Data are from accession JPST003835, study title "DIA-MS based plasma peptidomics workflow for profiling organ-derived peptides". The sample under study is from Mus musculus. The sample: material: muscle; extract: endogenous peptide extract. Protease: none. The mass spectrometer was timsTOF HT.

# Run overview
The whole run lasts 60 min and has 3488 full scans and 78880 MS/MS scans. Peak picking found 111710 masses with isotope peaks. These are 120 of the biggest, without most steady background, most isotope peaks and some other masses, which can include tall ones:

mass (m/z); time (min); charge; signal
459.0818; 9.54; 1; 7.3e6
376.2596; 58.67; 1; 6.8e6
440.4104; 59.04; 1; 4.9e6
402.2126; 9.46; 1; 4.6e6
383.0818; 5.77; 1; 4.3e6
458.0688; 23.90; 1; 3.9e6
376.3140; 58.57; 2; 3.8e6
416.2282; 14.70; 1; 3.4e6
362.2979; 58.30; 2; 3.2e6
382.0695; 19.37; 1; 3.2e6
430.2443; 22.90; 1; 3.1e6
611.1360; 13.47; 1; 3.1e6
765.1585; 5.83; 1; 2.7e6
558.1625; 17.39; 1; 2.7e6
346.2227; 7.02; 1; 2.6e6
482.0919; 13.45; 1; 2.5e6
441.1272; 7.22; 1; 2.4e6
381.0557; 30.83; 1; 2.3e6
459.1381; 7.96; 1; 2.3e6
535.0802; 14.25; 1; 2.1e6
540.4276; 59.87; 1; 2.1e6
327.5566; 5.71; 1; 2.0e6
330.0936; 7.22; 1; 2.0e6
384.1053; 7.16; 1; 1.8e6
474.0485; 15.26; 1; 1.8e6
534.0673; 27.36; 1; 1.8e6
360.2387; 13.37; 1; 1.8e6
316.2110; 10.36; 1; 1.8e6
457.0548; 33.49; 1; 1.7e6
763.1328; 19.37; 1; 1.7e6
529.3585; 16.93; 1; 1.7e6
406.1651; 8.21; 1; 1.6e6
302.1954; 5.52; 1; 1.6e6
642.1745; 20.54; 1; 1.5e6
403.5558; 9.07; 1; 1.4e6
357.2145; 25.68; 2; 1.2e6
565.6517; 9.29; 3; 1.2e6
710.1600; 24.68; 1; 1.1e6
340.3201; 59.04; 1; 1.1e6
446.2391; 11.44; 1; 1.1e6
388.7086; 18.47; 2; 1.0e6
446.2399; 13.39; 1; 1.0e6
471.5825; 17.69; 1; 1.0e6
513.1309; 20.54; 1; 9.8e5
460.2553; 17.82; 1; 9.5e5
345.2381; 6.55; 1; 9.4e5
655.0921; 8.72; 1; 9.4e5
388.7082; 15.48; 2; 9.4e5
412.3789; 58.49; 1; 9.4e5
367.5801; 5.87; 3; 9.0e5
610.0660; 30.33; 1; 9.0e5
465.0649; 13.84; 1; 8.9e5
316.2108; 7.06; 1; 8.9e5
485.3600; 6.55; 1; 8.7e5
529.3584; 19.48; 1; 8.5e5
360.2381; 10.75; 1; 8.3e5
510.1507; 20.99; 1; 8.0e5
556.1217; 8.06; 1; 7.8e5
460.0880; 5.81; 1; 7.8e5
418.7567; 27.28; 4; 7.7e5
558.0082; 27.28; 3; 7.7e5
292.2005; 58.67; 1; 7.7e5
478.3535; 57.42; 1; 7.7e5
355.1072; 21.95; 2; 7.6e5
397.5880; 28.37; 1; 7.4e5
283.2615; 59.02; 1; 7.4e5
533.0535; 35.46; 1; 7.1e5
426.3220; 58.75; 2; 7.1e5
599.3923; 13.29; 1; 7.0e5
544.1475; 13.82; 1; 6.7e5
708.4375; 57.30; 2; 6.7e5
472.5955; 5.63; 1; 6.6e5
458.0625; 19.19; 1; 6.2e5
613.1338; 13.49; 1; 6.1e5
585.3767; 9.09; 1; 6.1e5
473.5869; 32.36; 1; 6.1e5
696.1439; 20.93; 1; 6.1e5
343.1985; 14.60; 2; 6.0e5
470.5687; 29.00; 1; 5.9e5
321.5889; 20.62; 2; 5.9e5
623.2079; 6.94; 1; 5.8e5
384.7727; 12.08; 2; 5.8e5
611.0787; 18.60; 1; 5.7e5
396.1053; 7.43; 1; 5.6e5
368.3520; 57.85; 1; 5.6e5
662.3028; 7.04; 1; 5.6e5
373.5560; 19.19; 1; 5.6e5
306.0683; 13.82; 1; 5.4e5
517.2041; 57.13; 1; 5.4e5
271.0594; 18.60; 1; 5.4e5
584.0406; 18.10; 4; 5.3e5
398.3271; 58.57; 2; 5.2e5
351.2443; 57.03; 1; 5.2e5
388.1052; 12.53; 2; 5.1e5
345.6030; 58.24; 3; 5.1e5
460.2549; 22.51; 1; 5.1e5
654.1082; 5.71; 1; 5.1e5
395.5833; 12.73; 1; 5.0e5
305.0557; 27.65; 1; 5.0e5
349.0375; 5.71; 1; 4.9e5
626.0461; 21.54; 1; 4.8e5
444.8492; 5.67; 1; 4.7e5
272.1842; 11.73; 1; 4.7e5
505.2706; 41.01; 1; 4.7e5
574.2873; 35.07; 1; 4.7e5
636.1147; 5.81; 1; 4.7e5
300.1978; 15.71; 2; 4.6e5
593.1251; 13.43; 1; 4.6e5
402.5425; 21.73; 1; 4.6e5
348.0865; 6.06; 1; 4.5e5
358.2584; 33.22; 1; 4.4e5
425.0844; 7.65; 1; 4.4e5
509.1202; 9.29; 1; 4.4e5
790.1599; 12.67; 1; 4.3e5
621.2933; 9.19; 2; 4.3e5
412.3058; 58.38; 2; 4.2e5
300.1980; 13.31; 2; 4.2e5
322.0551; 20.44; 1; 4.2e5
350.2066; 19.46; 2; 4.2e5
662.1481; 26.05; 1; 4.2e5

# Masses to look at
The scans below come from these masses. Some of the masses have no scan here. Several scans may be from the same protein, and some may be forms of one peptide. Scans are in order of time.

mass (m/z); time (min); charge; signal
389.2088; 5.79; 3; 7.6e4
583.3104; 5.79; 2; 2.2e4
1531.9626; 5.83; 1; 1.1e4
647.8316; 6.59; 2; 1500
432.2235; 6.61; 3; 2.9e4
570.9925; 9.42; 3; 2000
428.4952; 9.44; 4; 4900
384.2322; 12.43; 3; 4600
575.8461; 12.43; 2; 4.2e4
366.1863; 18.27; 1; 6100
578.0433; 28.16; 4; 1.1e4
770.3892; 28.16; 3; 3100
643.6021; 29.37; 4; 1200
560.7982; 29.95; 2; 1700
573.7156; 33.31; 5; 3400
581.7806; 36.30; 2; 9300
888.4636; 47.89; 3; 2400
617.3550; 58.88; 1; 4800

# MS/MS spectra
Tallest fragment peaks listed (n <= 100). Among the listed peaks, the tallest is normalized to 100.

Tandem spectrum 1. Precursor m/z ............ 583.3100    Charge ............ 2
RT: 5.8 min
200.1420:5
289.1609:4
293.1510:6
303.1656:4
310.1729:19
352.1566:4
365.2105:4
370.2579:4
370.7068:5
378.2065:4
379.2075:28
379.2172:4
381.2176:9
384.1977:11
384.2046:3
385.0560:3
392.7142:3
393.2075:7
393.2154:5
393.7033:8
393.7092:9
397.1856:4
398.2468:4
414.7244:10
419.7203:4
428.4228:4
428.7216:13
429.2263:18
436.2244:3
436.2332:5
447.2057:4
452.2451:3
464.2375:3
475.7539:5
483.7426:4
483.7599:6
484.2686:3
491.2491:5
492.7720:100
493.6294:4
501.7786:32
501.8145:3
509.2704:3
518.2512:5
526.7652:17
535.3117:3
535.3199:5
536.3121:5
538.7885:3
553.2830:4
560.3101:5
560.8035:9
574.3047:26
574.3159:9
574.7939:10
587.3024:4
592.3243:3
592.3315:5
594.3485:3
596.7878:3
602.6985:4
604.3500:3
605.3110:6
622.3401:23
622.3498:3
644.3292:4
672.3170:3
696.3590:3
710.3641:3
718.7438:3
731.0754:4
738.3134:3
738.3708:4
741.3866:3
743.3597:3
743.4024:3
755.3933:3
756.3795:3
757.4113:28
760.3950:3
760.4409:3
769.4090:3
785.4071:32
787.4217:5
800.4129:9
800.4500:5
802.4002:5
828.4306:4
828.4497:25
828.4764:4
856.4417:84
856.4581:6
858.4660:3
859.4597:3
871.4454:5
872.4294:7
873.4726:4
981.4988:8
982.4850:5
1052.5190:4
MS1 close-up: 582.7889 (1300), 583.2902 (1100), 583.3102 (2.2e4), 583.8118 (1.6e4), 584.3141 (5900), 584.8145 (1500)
Likeliest peptide: IAGRHSYAKY
Conf.: very strong
Marked peaks: 293.1510: y2-NH3+ | 303.1656: b6-NH3++ | 310.1729: y2+ | 370.2579: a4+ | 381.2176: y3+ | 384.1977: b7-H2O++ | 393.2075: b7++ | 398.2468: b4+ | 419.7203: b8-H2O++ | 428.7216: b8++ | 483.7599: b9-H2O++ | 484.2686: b9-NH3++ | 491.2491: y8++ | 492.7720: b9++ | 518.2512: y9-NH3++ | 526.7652: y9++ | 535.3117: b5+ | 574.3047: p-H2O++ | 574.7939: p-NH3++ | 594.3485: a6+ | 605.3110: b6-NH3+ | 622.3401: b6+ | 757.4113: a7+ | 785.4071: b7+ | 828.4497: a8+ | 856.4417: b8+ | 981.4988: y8+ | 1052.5190: y9+

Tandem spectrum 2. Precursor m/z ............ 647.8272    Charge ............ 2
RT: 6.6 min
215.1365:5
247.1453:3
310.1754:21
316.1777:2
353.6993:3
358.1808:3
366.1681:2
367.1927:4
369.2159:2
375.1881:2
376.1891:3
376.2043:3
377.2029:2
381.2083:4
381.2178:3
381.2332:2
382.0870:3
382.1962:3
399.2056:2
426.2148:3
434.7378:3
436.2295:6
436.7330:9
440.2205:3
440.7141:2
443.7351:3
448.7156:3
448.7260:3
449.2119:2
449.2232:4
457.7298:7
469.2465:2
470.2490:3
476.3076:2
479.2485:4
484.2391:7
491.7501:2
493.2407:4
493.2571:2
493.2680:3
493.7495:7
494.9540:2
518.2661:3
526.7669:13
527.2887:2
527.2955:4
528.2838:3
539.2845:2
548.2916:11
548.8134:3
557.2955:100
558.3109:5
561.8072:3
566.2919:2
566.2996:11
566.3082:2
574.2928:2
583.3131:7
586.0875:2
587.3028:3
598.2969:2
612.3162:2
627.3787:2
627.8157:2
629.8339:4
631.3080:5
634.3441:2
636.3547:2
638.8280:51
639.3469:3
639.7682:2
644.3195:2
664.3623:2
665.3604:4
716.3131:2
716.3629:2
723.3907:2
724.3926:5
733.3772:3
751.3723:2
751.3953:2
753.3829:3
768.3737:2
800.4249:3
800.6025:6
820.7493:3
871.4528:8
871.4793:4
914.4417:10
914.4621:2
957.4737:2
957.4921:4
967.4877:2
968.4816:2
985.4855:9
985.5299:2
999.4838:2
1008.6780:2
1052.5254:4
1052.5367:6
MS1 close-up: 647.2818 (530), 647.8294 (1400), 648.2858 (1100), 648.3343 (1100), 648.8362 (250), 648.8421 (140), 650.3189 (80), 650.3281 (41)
Against scan 1, the neutral mass is about 129.03 Da heavier. The peaks in common include that scan's y2+, y3+, y9+ and y9++. Shifted by that mass, divided by the ion's charge: scan 1's b5+ to 664.3623 (b6+ here), b7+ to 914.4417 (b8+ here), b7++ to 457.7298 (b8++ here), b8+ to 985.4855 (b9+ here), b8++ to 493.2407 (b9++ here).
Likeliest peptide: EIAGRHSYAKY
Conf.: very strong
Marked peaks: 215.1365: a2+ | 310.1754: y2+ | 367.1927: b7-H2O++ | 376.1891: b7++ | 381.2178: y3+ | 448.7260: b8-H2O++ | 449.2119: b8-NH3++ | 457.7298: b8++ | 484.2391: b9-H2O++ | 493.2407: b9++ | 526.7669: y9++ | 527.2955: b5+ | 548.2916: b10-H2O++ | 557.2955: b10++ | 574.2928: y10-H2O++ | 583.3131: y10++ | 631.3080: y5+ | 636.3547: a6+ | 638.8280: p-H2O++ | 664.3623: b6+ | 723.3907: a7+ | 733.3772: b7-H2O+ | 751.3953: b7+ | 768.3737: y6+ | 914.4417: b8+ | 957.4921: a9+ | 967.4877: b9-H2O+ | 985.4855: b9+ | 1052.5254: y9+

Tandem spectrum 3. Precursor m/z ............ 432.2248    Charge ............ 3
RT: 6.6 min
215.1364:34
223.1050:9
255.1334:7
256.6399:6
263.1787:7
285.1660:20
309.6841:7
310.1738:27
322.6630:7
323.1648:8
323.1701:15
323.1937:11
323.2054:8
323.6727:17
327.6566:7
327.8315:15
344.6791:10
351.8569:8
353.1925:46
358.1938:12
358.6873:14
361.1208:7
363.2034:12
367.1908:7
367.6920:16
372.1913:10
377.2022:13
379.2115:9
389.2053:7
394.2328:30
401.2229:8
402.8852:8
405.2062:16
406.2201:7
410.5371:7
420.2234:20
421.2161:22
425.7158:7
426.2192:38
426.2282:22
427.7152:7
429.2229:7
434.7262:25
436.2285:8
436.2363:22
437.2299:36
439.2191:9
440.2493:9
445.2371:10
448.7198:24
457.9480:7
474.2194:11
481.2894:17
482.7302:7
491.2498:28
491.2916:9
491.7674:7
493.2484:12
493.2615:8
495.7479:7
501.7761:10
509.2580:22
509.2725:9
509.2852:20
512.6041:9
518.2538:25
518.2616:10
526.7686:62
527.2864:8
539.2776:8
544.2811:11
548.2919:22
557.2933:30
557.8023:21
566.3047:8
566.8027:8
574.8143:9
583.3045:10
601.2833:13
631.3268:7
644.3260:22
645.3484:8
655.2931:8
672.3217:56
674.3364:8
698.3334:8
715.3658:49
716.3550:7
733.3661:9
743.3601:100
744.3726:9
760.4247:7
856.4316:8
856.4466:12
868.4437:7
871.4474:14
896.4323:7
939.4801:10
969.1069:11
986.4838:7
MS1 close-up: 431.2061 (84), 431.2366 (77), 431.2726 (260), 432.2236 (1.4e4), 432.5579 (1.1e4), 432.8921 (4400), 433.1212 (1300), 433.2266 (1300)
Same neutral mass as scan 2, at another charge and at about the same time. The peaks in common include scan 2's b5+, b9++, b10++, y2+, y9++ and y10++.
Likeliest peptide: EIAGRHSYAKY
Conf.: very strong
Marked peaks: 215.1364: a2+ | 285.1660: int AGR | 310.1738: y2+ | 323.6727: b6-H2O++ | 363.2034: y3-H2O+ | 367.1908: b7-H2O++ | 426.2192: p-H2O+++ | 448.7198: b8-H2O++ | 482.7302: y8-NH3++ | 491.2498: y8++ | 493.2484: b9++ | 509.2852: b5-H2O+ | 518.2538: y9-NH3++ | 526.7686: y9++ | 527.2864: b5+ | 544.2811: y4+ | 548.2919: b10-H2O++ | 557.2933: b10++ | 583.3045: y10++ | 733.3661: b7-H2O+ | 896.4323: b8-H2O+

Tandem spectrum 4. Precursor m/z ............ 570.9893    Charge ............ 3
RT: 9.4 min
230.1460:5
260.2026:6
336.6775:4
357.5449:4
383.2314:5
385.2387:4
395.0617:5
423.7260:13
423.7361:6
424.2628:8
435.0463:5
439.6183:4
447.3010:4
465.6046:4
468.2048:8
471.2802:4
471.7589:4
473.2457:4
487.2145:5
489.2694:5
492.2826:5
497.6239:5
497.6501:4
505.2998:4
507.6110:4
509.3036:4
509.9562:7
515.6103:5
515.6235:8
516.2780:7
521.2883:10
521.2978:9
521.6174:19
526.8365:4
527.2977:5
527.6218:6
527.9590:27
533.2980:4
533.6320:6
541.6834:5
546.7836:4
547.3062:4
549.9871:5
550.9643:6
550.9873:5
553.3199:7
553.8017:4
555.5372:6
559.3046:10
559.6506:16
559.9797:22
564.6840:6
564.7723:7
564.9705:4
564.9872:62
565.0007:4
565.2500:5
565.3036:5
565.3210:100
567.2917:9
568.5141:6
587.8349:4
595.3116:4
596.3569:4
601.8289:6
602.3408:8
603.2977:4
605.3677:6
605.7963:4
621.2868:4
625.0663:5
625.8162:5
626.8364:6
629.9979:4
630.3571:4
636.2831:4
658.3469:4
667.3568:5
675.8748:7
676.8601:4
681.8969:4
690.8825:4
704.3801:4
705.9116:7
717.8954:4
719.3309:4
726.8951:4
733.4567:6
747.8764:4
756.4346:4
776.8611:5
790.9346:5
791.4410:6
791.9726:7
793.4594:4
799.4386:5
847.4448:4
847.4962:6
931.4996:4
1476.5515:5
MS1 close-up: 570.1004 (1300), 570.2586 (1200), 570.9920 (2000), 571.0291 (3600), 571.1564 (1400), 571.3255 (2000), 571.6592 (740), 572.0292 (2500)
Likeliest peptide: QATKSYGKNKIMTKL
Conf.: very strong
Marked peaks: 423.7260: b8-H2O++ | 424.2628: y7++ | 492.2826: y4+ | 516.2780: b5+ | 553.8017: b10++ | 564.9872: p-H2O+++ | 565.3210: p-NH3+++ | 601.8289: b11-NH3++ | 605.3677: y5+ | 667.3568: b12-NH3++ | 675.8748: b12++ | 705.9116: y12++ | 719.3309: b7-NH3+ | 733.4567: y6+ | 756.4346: y13++ | 847.4448: b8-NH3+ | 847.4962: y7+

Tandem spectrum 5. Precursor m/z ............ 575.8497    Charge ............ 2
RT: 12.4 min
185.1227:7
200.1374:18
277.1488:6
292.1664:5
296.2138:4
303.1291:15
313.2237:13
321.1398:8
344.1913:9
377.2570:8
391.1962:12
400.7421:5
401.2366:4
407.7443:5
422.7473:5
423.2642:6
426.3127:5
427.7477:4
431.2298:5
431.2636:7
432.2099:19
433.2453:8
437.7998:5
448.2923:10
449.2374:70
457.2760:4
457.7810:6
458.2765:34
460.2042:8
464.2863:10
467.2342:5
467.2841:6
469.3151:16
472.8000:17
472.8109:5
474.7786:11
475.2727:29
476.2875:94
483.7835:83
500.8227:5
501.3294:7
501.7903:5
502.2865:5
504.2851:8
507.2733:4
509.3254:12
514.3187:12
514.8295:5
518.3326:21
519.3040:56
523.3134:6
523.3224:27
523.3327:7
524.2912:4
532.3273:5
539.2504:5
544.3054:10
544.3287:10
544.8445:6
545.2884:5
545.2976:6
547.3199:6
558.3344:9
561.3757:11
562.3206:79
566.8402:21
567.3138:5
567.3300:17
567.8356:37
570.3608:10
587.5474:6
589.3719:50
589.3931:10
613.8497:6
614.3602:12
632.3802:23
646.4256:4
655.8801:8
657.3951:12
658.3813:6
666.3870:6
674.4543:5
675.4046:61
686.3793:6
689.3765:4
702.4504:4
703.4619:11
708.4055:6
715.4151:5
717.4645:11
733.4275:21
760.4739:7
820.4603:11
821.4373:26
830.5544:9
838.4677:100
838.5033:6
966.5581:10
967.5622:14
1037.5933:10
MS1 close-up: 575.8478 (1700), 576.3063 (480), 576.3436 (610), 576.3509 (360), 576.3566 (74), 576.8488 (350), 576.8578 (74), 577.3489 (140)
Likeliest peptide: IAKYILKNTS
Conf.: very strong
Marked peaks: 200.1374: int AK | 292.1664: int KY | 303.1291: y3-H2O+ | 313.2237: b3+ | 321.1398: y3+ | 344.1913: int KNT | 431.2298: y4-H2O+ | 432.2099: y4-NH3+ | 448.2923: a4+ | 449.2374: y4+ | 457.2760: int LKNT | 458.2765: b4-H2O+ | 464.2863: b8-NH3++ | 469.3151: int ILKN | 472.8000: b8++ | 474.7786: y8-H2O++ | 475.2727: y8-NH3++ | 476.2875: b4+ | 483.7835: y8++ | 514.3187: b9-H2O++ | 518.3326: int KYIL | 519.3040: y9++ | 523.3224: b9++ | 544.3054: y5-H2O+ | 545.2884: y5-NH3+ | 561.3757: a5+ | 562.3206: y5+ | 566.8402: p-H2O++ | 567.3300: p-NH3++ | 589.3719: b5+ | 657.3951: y6-H2O+ | 658.3813: y6-NH3+ | 675.4046: y6+ | 702.4504: b6+ | 820.4603: y7-H2O+ | 821.4373: y7-NH3+ | 830.5544: b7+ | 838.4677: y7+ | 966.5581: y8+ | 1037.5933: y9+

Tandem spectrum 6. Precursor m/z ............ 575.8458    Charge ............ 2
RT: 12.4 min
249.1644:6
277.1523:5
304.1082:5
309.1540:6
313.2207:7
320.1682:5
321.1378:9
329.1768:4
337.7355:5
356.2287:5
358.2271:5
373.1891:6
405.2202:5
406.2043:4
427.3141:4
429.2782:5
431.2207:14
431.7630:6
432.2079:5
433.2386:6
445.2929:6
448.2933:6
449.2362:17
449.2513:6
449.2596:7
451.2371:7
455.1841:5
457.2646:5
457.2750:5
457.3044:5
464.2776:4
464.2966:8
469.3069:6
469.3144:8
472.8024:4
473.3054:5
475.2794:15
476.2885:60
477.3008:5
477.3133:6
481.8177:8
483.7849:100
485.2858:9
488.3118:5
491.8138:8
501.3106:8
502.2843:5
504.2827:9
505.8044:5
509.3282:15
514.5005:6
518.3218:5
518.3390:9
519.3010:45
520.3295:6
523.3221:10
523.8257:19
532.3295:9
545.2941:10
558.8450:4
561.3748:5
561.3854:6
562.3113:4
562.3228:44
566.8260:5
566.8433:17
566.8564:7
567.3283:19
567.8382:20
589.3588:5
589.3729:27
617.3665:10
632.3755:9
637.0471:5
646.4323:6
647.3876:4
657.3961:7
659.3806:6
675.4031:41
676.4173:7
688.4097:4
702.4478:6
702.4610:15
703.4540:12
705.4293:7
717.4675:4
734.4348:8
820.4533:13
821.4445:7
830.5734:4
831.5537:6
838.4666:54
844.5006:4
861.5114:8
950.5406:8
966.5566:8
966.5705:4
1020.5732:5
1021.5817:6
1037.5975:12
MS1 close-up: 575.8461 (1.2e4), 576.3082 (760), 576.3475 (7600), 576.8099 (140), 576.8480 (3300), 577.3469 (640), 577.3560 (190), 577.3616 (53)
Same precursor as scan 5 and at about the same time. Shared peaks include scan 5's y4+, y5+, y6+, y7+, y8+, y8++, y9+ and y9++.
Likeliest peptide: IAKYILKNTS
Conf.: very strong
Marked peaks: 277.1523: int YI | 304.1082: y3-NH3+ | 313.2207: b3+ | 321.1378: y3+ | 356.2287: int LKN | 431.2207: y4-H2O+ | 432.2079: y4-NH3+ | 448.2933: a4+ | 449.2362: y4+ | 457.2750: int LKNT | 464.2776: b8-NH3++ | 469.3144: int ILKN | 472.8024: b8++ | 473.3054: b8++ 13C | 475.2794: y8-NH3++ | 476.2885: b4+ | 483.7849: y8++ | 519.3010: y9++ | 523.3221: b9++ | 545.2941: y5-NH3+ | 561.3748: a5+ | 562.3228: y5+ | 566.8433: p-H2O++ | 567.3283: p-NH3++ | 589.3729: b5+ | 657.3961: y6-H2O+ | 675.4031: y6+ | 702.4610: b6+ | 820.4533: y7-H2O+ | 821.4445: y7-NH3+ | 838.4666: y7+ | 966.5566: y8+ | 1020.5732: y9-NH3+ | 1021.5817: y9-NH3+ 13C | 1037.5975: y9+

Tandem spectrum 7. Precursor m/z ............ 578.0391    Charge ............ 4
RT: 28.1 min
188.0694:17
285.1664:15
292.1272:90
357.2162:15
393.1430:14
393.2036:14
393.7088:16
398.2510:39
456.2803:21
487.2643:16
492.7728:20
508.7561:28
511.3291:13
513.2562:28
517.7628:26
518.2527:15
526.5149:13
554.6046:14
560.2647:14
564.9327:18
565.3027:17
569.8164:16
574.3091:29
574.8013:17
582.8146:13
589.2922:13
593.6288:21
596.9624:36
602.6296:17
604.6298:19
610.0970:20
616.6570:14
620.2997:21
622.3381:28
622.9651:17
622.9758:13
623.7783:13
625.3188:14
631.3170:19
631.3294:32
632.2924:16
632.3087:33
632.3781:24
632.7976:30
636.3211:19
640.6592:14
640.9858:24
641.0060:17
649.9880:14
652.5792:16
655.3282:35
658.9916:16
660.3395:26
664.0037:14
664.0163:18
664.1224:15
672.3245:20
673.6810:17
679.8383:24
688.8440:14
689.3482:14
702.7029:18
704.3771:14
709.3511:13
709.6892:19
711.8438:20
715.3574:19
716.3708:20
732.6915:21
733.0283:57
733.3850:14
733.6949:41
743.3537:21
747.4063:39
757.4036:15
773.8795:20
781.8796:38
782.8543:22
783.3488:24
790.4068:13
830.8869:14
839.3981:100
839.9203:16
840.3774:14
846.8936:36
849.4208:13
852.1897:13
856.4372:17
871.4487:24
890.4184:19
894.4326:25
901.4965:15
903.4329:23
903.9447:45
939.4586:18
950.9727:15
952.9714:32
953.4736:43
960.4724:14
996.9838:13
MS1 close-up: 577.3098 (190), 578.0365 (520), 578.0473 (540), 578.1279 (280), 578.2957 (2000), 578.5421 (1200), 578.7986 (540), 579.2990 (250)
Compared with scan 1, this peptide measures about 1143.52 Da heavier. Recurring here: that scan's b4+, b6+, b7++, b8+ and b9++.
Likeliest peptide: IAGRHSYAKYNDWDKIVSW
Conf.: very strong
Marked peaks: 285.1664: int AGR | 292.1272: y2+ | 357.2162: int DKI | 393.1430: int YND | 393.2036: b7++ | 398.2510: b4+ | 456.2803: int DKIV | 492.7728: b9++ | 565.3027: b10-H2O++ | 574.3091: b10++ | 602.6296: b15+++ | 622.3381: b6+ | 631.3294: b11++ | 632.3781: y5+ | 679.8383: b12-H2O++ | 688.8440: b12++ | 689.3482: b12++ 13C | 732.6915: y18+++ | 747.4063: y6+ | 781.8796: b13++ | 830.8869: b14-NH3++ | 839.3981: b14++ | 856.4372: b8+ | 894.4326: b15-H2O++ | 903.4329: b15++ | 950.9727: b16-H2O++

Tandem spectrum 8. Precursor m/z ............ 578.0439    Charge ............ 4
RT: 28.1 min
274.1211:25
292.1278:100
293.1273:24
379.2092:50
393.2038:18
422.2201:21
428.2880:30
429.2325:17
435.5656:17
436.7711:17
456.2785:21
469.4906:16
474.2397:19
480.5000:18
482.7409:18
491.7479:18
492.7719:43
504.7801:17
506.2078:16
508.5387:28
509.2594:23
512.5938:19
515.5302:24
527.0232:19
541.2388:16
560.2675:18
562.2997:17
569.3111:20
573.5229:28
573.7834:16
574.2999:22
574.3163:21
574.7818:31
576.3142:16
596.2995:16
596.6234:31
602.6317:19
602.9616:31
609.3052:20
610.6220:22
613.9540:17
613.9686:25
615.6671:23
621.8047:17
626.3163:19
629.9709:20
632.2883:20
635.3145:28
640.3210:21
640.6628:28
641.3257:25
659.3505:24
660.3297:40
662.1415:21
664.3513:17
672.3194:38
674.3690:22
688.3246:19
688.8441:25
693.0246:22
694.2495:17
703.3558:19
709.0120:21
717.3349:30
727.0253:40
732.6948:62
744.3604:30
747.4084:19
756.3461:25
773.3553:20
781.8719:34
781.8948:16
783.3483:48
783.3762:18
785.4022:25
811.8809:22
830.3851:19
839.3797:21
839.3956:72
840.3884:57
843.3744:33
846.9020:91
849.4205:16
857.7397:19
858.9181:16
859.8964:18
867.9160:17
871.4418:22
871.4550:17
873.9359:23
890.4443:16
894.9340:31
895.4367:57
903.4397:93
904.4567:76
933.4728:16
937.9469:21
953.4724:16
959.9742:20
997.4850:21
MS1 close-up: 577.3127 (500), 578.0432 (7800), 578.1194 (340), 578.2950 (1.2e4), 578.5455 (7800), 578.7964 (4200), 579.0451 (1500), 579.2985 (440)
The same precursor as scan 7 and at about the same time. Recurring here: scan 7's b12++, b13++, b14++, b15++, b15+++, y2+, y6+ and y18+++.
Likeliest peptide: IAGRHSYAKYNDWDKIVSW
Conf.: very strong
Marked peaks: 274.1211: y2-H2O+ | 292.1278: y2+ | 393.2038: b7++ | 428.2880: int KIVS | 456.2785: int DKIV | 492.7719: b9++ | 573.7834: p-NH3++++ | 574.2999: b10++ | 602.6317: b15+++ | 602.9616: b15+++ 13C | 640.3210: b16+++ | 688.8441: b12++ | 709.0120: y17+++ | 732.6948: y18+++ | 747.4084: y6+ | 773.3553: b13-NH3++ | 781.8719: b13++ | 785.4022: b7+ | 830.3851: b14-H2O++ | 839.3956: b14++ | 894.9340: b15-NH3++ | 895.4367: b15-NH3++ 13C | 903.4397: b15++ | 933.4728: y7+ | 959.9742: b16++

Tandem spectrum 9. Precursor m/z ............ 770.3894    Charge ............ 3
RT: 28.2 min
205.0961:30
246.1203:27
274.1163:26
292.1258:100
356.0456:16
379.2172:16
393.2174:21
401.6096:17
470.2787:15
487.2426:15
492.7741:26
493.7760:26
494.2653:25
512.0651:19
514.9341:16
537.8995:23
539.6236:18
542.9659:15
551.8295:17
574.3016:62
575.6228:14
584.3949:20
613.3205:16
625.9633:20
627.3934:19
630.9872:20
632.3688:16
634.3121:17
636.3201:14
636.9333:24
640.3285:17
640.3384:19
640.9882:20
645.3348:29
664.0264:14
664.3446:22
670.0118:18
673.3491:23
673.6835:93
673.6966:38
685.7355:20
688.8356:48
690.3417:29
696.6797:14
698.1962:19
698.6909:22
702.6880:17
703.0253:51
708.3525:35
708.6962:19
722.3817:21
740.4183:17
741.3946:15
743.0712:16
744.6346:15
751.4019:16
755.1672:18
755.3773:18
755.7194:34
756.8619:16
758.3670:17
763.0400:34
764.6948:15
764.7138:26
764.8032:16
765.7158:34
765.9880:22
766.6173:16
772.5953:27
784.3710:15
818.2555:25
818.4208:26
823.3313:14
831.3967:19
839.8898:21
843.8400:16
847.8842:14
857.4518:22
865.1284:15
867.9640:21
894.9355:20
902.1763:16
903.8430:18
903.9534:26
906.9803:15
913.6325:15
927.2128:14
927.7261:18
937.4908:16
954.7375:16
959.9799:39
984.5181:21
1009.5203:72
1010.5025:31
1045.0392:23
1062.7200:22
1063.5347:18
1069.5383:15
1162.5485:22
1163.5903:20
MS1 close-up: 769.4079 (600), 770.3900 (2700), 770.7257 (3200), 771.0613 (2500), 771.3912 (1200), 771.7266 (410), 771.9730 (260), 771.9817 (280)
Same neutral mass as scan 8, at another charge and at about the same time. The peaks in common include scan 8's b9++, b10++, b12++, b16++ and y2+.
Likeliest peptide: IAGRHSYAKYNDWDKIVSW
Conf.: strong
Marked peaks: 205.0961: y1+ | 274.1163: y2-H2O+ | 292.1258: y2+ | 492.7741: b9++ | 574.3016: b10++ | 632.3688: y5+ | 688.8356: b12++ | 764.7138: p-NH3+++ | 894.9355: b15-NH3++ | 959.9799: b16++ | 984.5181: b9+ | 1009.5203: b17++ | 1162.5485: y9+

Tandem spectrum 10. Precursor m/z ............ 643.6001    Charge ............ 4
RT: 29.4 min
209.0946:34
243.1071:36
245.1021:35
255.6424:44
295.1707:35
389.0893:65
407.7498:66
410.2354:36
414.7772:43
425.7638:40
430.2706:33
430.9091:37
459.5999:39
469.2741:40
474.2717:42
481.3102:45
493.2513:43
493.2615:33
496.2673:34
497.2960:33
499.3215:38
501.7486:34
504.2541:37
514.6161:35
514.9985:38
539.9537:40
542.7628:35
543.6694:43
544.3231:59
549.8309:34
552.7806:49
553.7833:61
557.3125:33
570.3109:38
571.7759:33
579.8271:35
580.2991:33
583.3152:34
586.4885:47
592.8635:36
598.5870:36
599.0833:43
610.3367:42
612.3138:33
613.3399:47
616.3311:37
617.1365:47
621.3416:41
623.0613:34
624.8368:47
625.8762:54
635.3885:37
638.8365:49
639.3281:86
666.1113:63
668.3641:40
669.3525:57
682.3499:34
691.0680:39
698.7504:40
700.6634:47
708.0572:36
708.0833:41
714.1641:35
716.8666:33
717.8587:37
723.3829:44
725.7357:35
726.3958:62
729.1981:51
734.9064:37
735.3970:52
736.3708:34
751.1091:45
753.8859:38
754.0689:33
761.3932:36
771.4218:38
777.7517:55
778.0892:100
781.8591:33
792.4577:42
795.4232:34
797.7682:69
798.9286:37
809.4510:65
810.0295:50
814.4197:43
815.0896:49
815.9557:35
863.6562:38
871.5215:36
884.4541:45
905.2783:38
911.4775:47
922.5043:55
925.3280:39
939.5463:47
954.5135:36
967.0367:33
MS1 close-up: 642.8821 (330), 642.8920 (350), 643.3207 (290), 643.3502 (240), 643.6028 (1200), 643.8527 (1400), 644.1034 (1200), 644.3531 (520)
Likeliest peptide: LQHNQLKEDAVSASLKGLKSLEY
Conf.: very strong
Marked peaks: 469.2741: y8++ | 493.2513: b4+ | 496.2673: b8++ | 553.7833: b9++ | 580.2991: b10-H2O++ | 583.3152: y21++++ | 613.3399: y17+++ | 638.8365: b11++ | 639.3281: y5+ | 682.3499: b12++ | 717.8587: b13++ | 735.3970: y6-NH3+ | 761.3932: b14++ | 809.4510: y7+ | 967.0367: b18++

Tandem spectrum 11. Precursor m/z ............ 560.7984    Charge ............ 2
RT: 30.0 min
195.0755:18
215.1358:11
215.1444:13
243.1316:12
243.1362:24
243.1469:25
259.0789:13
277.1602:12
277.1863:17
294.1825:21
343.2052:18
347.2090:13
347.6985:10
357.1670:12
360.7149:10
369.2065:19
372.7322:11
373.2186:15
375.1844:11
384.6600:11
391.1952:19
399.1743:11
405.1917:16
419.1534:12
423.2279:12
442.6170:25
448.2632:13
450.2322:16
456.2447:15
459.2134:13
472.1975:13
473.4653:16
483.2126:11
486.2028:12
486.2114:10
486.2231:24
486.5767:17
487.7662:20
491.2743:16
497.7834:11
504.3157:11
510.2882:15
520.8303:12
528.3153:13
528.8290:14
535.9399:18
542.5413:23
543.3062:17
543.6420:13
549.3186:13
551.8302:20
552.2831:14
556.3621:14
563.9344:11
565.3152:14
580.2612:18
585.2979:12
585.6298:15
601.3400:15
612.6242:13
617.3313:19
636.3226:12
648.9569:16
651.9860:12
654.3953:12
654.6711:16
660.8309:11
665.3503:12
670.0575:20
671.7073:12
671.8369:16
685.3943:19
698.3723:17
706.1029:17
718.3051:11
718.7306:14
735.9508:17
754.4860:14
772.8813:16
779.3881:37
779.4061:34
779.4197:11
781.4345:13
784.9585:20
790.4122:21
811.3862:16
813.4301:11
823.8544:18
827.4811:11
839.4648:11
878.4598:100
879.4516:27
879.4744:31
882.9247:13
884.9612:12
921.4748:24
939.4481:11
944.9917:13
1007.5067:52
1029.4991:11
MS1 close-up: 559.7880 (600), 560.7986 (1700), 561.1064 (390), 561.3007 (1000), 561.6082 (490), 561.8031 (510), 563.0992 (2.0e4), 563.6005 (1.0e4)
Likeliest peptide: LEVNELEKF
Conf.: very strong
Marked peaks: 215.1358: a2+ | 243.1362: b2+ | 277.1602: y2-NH3+ | 294.1825: y2+ | 423.2279: y3+ | 456.2447: b4+ | 486.2231: int NELE | 552.2831: p-NH3++ | 585.2979: b5+ | 665.3503: y5+ | 698.3723: b6+ | 779.3881: y6+ | 878.4598: y7+ | 1007.5067: y8+

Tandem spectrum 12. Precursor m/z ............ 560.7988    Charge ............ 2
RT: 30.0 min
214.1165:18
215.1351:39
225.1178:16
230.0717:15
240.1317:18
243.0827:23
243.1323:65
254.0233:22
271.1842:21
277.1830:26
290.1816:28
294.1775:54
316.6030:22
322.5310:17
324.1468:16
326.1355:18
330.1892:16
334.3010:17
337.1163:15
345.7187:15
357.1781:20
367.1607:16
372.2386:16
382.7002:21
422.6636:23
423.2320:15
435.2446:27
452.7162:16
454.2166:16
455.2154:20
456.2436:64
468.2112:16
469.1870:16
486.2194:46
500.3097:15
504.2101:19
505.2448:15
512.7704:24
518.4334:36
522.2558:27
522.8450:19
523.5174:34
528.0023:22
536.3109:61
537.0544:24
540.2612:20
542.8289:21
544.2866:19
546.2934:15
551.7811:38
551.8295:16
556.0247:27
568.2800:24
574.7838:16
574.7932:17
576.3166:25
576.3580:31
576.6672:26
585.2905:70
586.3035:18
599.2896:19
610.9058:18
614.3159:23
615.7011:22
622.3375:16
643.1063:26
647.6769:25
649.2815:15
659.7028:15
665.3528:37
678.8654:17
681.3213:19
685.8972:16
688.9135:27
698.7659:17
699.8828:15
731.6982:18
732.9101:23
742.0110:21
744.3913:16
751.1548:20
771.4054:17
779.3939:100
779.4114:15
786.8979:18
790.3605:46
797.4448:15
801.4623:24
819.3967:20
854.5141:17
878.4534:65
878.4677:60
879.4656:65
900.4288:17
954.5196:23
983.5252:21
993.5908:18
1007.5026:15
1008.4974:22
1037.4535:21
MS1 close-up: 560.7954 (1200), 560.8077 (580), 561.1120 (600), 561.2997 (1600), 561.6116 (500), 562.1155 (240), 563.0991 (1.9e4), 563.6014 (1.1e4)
The same precursor as scan 11 and at about the same time. Shared peaks include scan 11's b4+, b5+, y2+, y3+, y5+, y6+, y7+ and y8+.
Likeliest peptide: LEVNELEKF
Conf.: very strong
Marked peaks: 215.1351: a2+ | 243.1323: b2+ | 294.1775: y2+ | 357.1781: int NEL | 423.2320: y3+ | 456.2436: b4+ | 486.2194: int NELE | 536.3109: y4+ | 585.2905: b5+ | 665.3528: y5+ | 779.3939: y6+ | 878.4677: y7+ | 879.4656: y7+ 13C | 1007.5026: y8+

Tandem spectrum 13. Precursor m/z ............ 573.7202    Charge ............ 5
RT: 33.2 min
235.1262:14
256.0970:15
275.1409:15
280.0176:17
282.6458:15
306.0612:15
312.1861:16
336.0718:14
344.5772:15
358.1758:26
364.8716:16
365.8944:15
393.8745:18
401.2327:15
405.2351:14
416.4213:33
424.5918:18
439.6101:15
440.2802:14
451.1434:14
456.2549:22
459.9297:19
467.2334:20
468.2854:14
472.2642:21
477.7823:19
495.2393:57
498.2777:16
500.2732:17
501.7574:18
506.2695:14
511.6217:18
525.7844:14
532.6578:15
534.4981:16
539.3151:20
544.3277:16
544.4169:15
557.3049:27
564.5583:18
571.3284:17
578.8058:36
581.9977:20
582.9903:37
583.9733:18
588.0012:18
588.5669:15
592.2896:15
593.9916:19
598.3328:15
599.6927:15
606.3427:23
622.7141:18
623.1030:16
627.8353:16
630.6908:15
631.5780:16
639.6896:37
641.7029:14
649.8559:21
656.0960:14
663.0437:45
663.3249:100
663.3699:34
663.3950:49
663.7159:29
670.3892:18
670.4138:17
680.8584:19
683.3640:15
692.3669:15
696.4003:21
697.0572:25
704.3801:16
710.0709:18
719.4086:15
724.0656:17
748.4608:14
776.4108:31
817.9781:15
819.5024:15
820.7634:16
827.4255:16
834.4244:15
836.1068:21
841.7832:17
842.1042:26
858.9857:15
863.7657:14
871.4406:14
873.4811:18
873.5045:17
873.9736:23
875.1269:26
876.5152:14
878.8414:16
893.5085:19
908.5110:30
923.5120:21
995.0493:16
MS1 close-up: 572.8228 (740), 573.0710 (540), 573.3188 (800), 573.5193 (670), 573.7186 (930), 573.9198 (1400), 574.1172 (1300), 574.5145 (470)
Likeliest peptide: IVLLAKWYEKFFGRLSHLNLCVTN
Conf.: very weak
Marked peaks: 557.3049: y10++ | 663.3249: y6+ | 696.4003: b11++ | 697.0572: b17+++ | 776.4108: y7+ | 876.5152: b14++

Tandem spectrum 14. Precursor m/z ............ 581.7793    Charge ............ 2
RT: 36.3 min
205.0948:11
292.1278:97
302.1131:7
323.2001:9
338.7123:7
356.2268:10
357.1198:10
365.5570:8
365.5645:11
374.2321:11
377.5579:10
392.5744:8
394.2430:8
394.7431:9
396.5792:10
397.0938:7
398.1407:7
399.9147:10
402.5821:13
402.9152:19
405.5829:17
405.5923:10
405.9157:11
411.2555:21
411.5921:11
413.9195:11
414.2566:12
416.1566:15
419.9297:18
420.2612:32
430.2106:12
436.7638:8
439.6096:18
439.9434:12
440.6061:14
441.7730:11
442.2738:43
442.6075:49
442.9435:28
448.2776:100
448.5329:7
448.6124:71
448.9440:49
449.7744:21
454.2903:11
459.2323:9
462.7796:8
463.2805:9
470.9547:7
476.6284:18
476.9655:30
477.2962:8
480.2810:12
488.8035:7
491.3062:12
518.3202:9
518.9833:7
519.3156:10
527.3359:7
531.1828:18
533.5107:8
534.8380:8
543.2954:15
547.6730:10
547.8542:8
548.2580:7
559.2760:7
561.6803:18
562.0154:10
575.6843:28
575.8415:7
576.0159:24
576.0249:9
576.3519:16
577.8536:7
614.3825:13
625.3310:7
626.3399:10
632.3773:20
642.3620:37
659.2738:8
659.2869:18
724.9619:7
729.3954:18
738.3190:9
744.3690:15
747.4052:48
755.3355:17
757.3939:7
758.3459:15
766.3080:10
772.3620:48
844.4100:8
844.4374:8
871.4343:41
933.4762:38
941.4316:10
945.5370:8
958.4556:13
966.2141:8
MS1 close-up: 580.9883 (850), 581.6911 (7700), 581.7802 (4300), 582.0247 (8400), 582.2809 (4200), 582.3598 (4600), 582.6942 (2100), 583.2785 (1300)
Relative to scan 7, the neutral mass is about 1146.58 Da lighter. The peaks in common include scan 7's y2+, y5+ and y6+.
Likeliest peptide: NDWDKIVSW
Conf.: very strong
Marked peaks: 205.0948: y1+ | 292.1278: y2+ | 398.1407: b3-H2O+ | 416.1566: b3+ | 430.2106: int WDK | 531.1828: b4+ | 543.2954: int WDKI | 632.3773: y5+ | 659.2738: b5+ | 729.3954: y6-H2O+ | 744.3690: a6+ | 747.4052: y6+ | 755.3355: b6-NH3+ | 772.3620: b6+ | 871.4343: b7+ | 933.4762: y7+ | 941.4316: b8-NH3+ | 958.4556: b8+

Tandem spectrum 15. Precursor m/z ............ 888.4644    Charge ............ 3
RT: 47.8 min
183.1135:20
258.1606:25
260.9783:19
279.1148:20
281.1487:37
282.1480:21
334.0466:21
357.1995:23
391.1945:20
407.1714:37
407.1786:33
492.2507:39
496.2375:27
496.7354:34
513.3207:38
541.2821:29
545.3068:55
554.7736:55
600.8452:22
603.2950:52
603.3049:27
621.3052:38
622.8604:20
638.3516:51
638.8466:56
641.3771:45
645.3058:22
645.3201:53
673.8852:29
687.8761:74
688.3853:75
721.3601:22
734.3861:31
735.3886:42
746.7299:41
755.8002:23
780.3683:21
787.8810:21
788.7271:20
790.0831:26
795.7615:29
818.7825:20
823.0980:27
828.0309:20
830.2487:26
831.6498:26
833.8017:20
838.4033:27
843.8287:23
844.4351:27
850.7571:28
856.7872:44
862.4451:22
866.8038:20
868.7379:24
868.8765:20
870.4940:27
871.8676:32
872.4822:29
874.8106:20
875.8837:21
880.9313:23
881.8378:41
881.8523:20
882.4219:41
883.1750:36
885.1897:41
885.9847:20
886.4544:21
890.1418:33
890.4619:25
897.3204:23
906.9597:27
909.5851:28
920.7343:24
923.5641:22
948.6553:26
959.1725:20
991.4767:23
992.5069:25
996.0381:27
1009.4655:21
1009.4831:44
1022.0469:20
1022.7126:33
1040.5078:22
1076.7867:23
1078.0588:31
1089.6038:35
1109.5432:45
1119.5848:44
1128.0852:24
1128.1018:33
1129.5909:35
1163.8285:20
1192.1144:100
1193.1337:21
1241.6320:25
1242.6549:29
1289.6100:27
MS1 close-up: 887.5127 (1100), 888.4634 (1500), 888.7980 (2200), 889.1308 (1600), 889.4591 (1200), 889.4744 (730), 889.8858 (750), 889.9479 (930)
Likeliest peptide: MFQTLIQKVWVPMKPYYTQVY
Conf.: very strong
Marked peaks: 279.1148: b2+ | 281.1487: y2+ | 391.1945: y3-H2O+ | 407.1714: b3+ | 492.2507: y4-H2O+ | 545.3068: b9++ | 603.2950: b5-H2O+ | 621.3052: b5+ | 638.3516: b10++ | 645.3201: y10++ | 687.8761: b11++ | 734.3861: b6+ | 780.3683: int PMKPYY | 787.8810: y12++ | 795.7615: y19+++ | 844.4351: b7-H2O+ | 862.4451: b7+ | 996.0381: b16++ | 1022.0469: y16++ | 1089.6038: b9+ | 1119.5848: b18-NH3++ | 1128.0852: b18++ | 1192.1144: b19++ | 1193.1337: y19++ | 1241.6320: b20++ | 1289.6100: y10+

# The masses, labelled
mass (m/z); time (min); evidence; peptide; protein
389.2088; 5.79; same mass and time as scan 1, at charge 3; IAGRHSYAKY; Cpa3
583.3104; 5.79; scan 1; IAGRHSYAKY; Cpa3
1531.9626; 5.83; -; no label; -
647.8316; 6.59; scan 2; EIAGRHSYAKY; Cpa3
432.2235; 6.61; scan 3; EIAGRHSYAKY; Cpa3
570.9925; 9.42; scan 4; QATKSYGKNKIMTKL; Cpa3
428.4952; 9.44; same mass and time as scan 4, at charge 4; QATKSYGKNKIMTKL; Cpa3
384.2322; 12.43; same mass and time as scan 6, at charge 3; IAKYILKNTS; Cpa3
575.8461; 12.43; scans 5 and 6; IAKYILKNTS; Cpa3
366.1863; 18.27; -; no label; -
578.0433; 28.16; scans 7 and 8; IAGRHSYAKYNDWDKIVSW; Cpa3
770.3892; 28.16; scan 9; IAGRHSYAKYNDWDKIVSW; Cpa3
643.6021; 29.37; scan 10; LQHNQLKEDAVSASLKGLKSLEY; Lum
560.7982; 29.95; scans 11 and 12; LEVNELEKF; Lum
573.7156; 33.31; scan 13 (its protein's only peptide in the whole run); IVLLAKWYEKFFGRLSHLNLCVTN (only a guess); Alg1, if the peptide is right (rests on one peptide)
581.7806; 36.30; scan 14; NDWDKIVSW; Cpa3
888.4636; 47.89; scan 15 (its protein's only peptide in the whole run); MFQTLIQKVWVPMKPYYTQVY; Atp5mj (rests on one peptide)
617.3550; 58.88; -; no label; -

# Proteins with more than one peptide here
- Scans 1, 2, 3, 4, 5, 6, 7, 8, 9 and 14: 6 peptides of Mast cell carboxypeptidase A (Cpa3, P15089). These scans cover residues 109-128, 192-206 and 408-417 of its 417 residues.
- Scans 10, 11 and 12: 2 peptides of Lumican (Lum, P51885). These scans cover residues 166-188 and 281-289 of its 338 residues.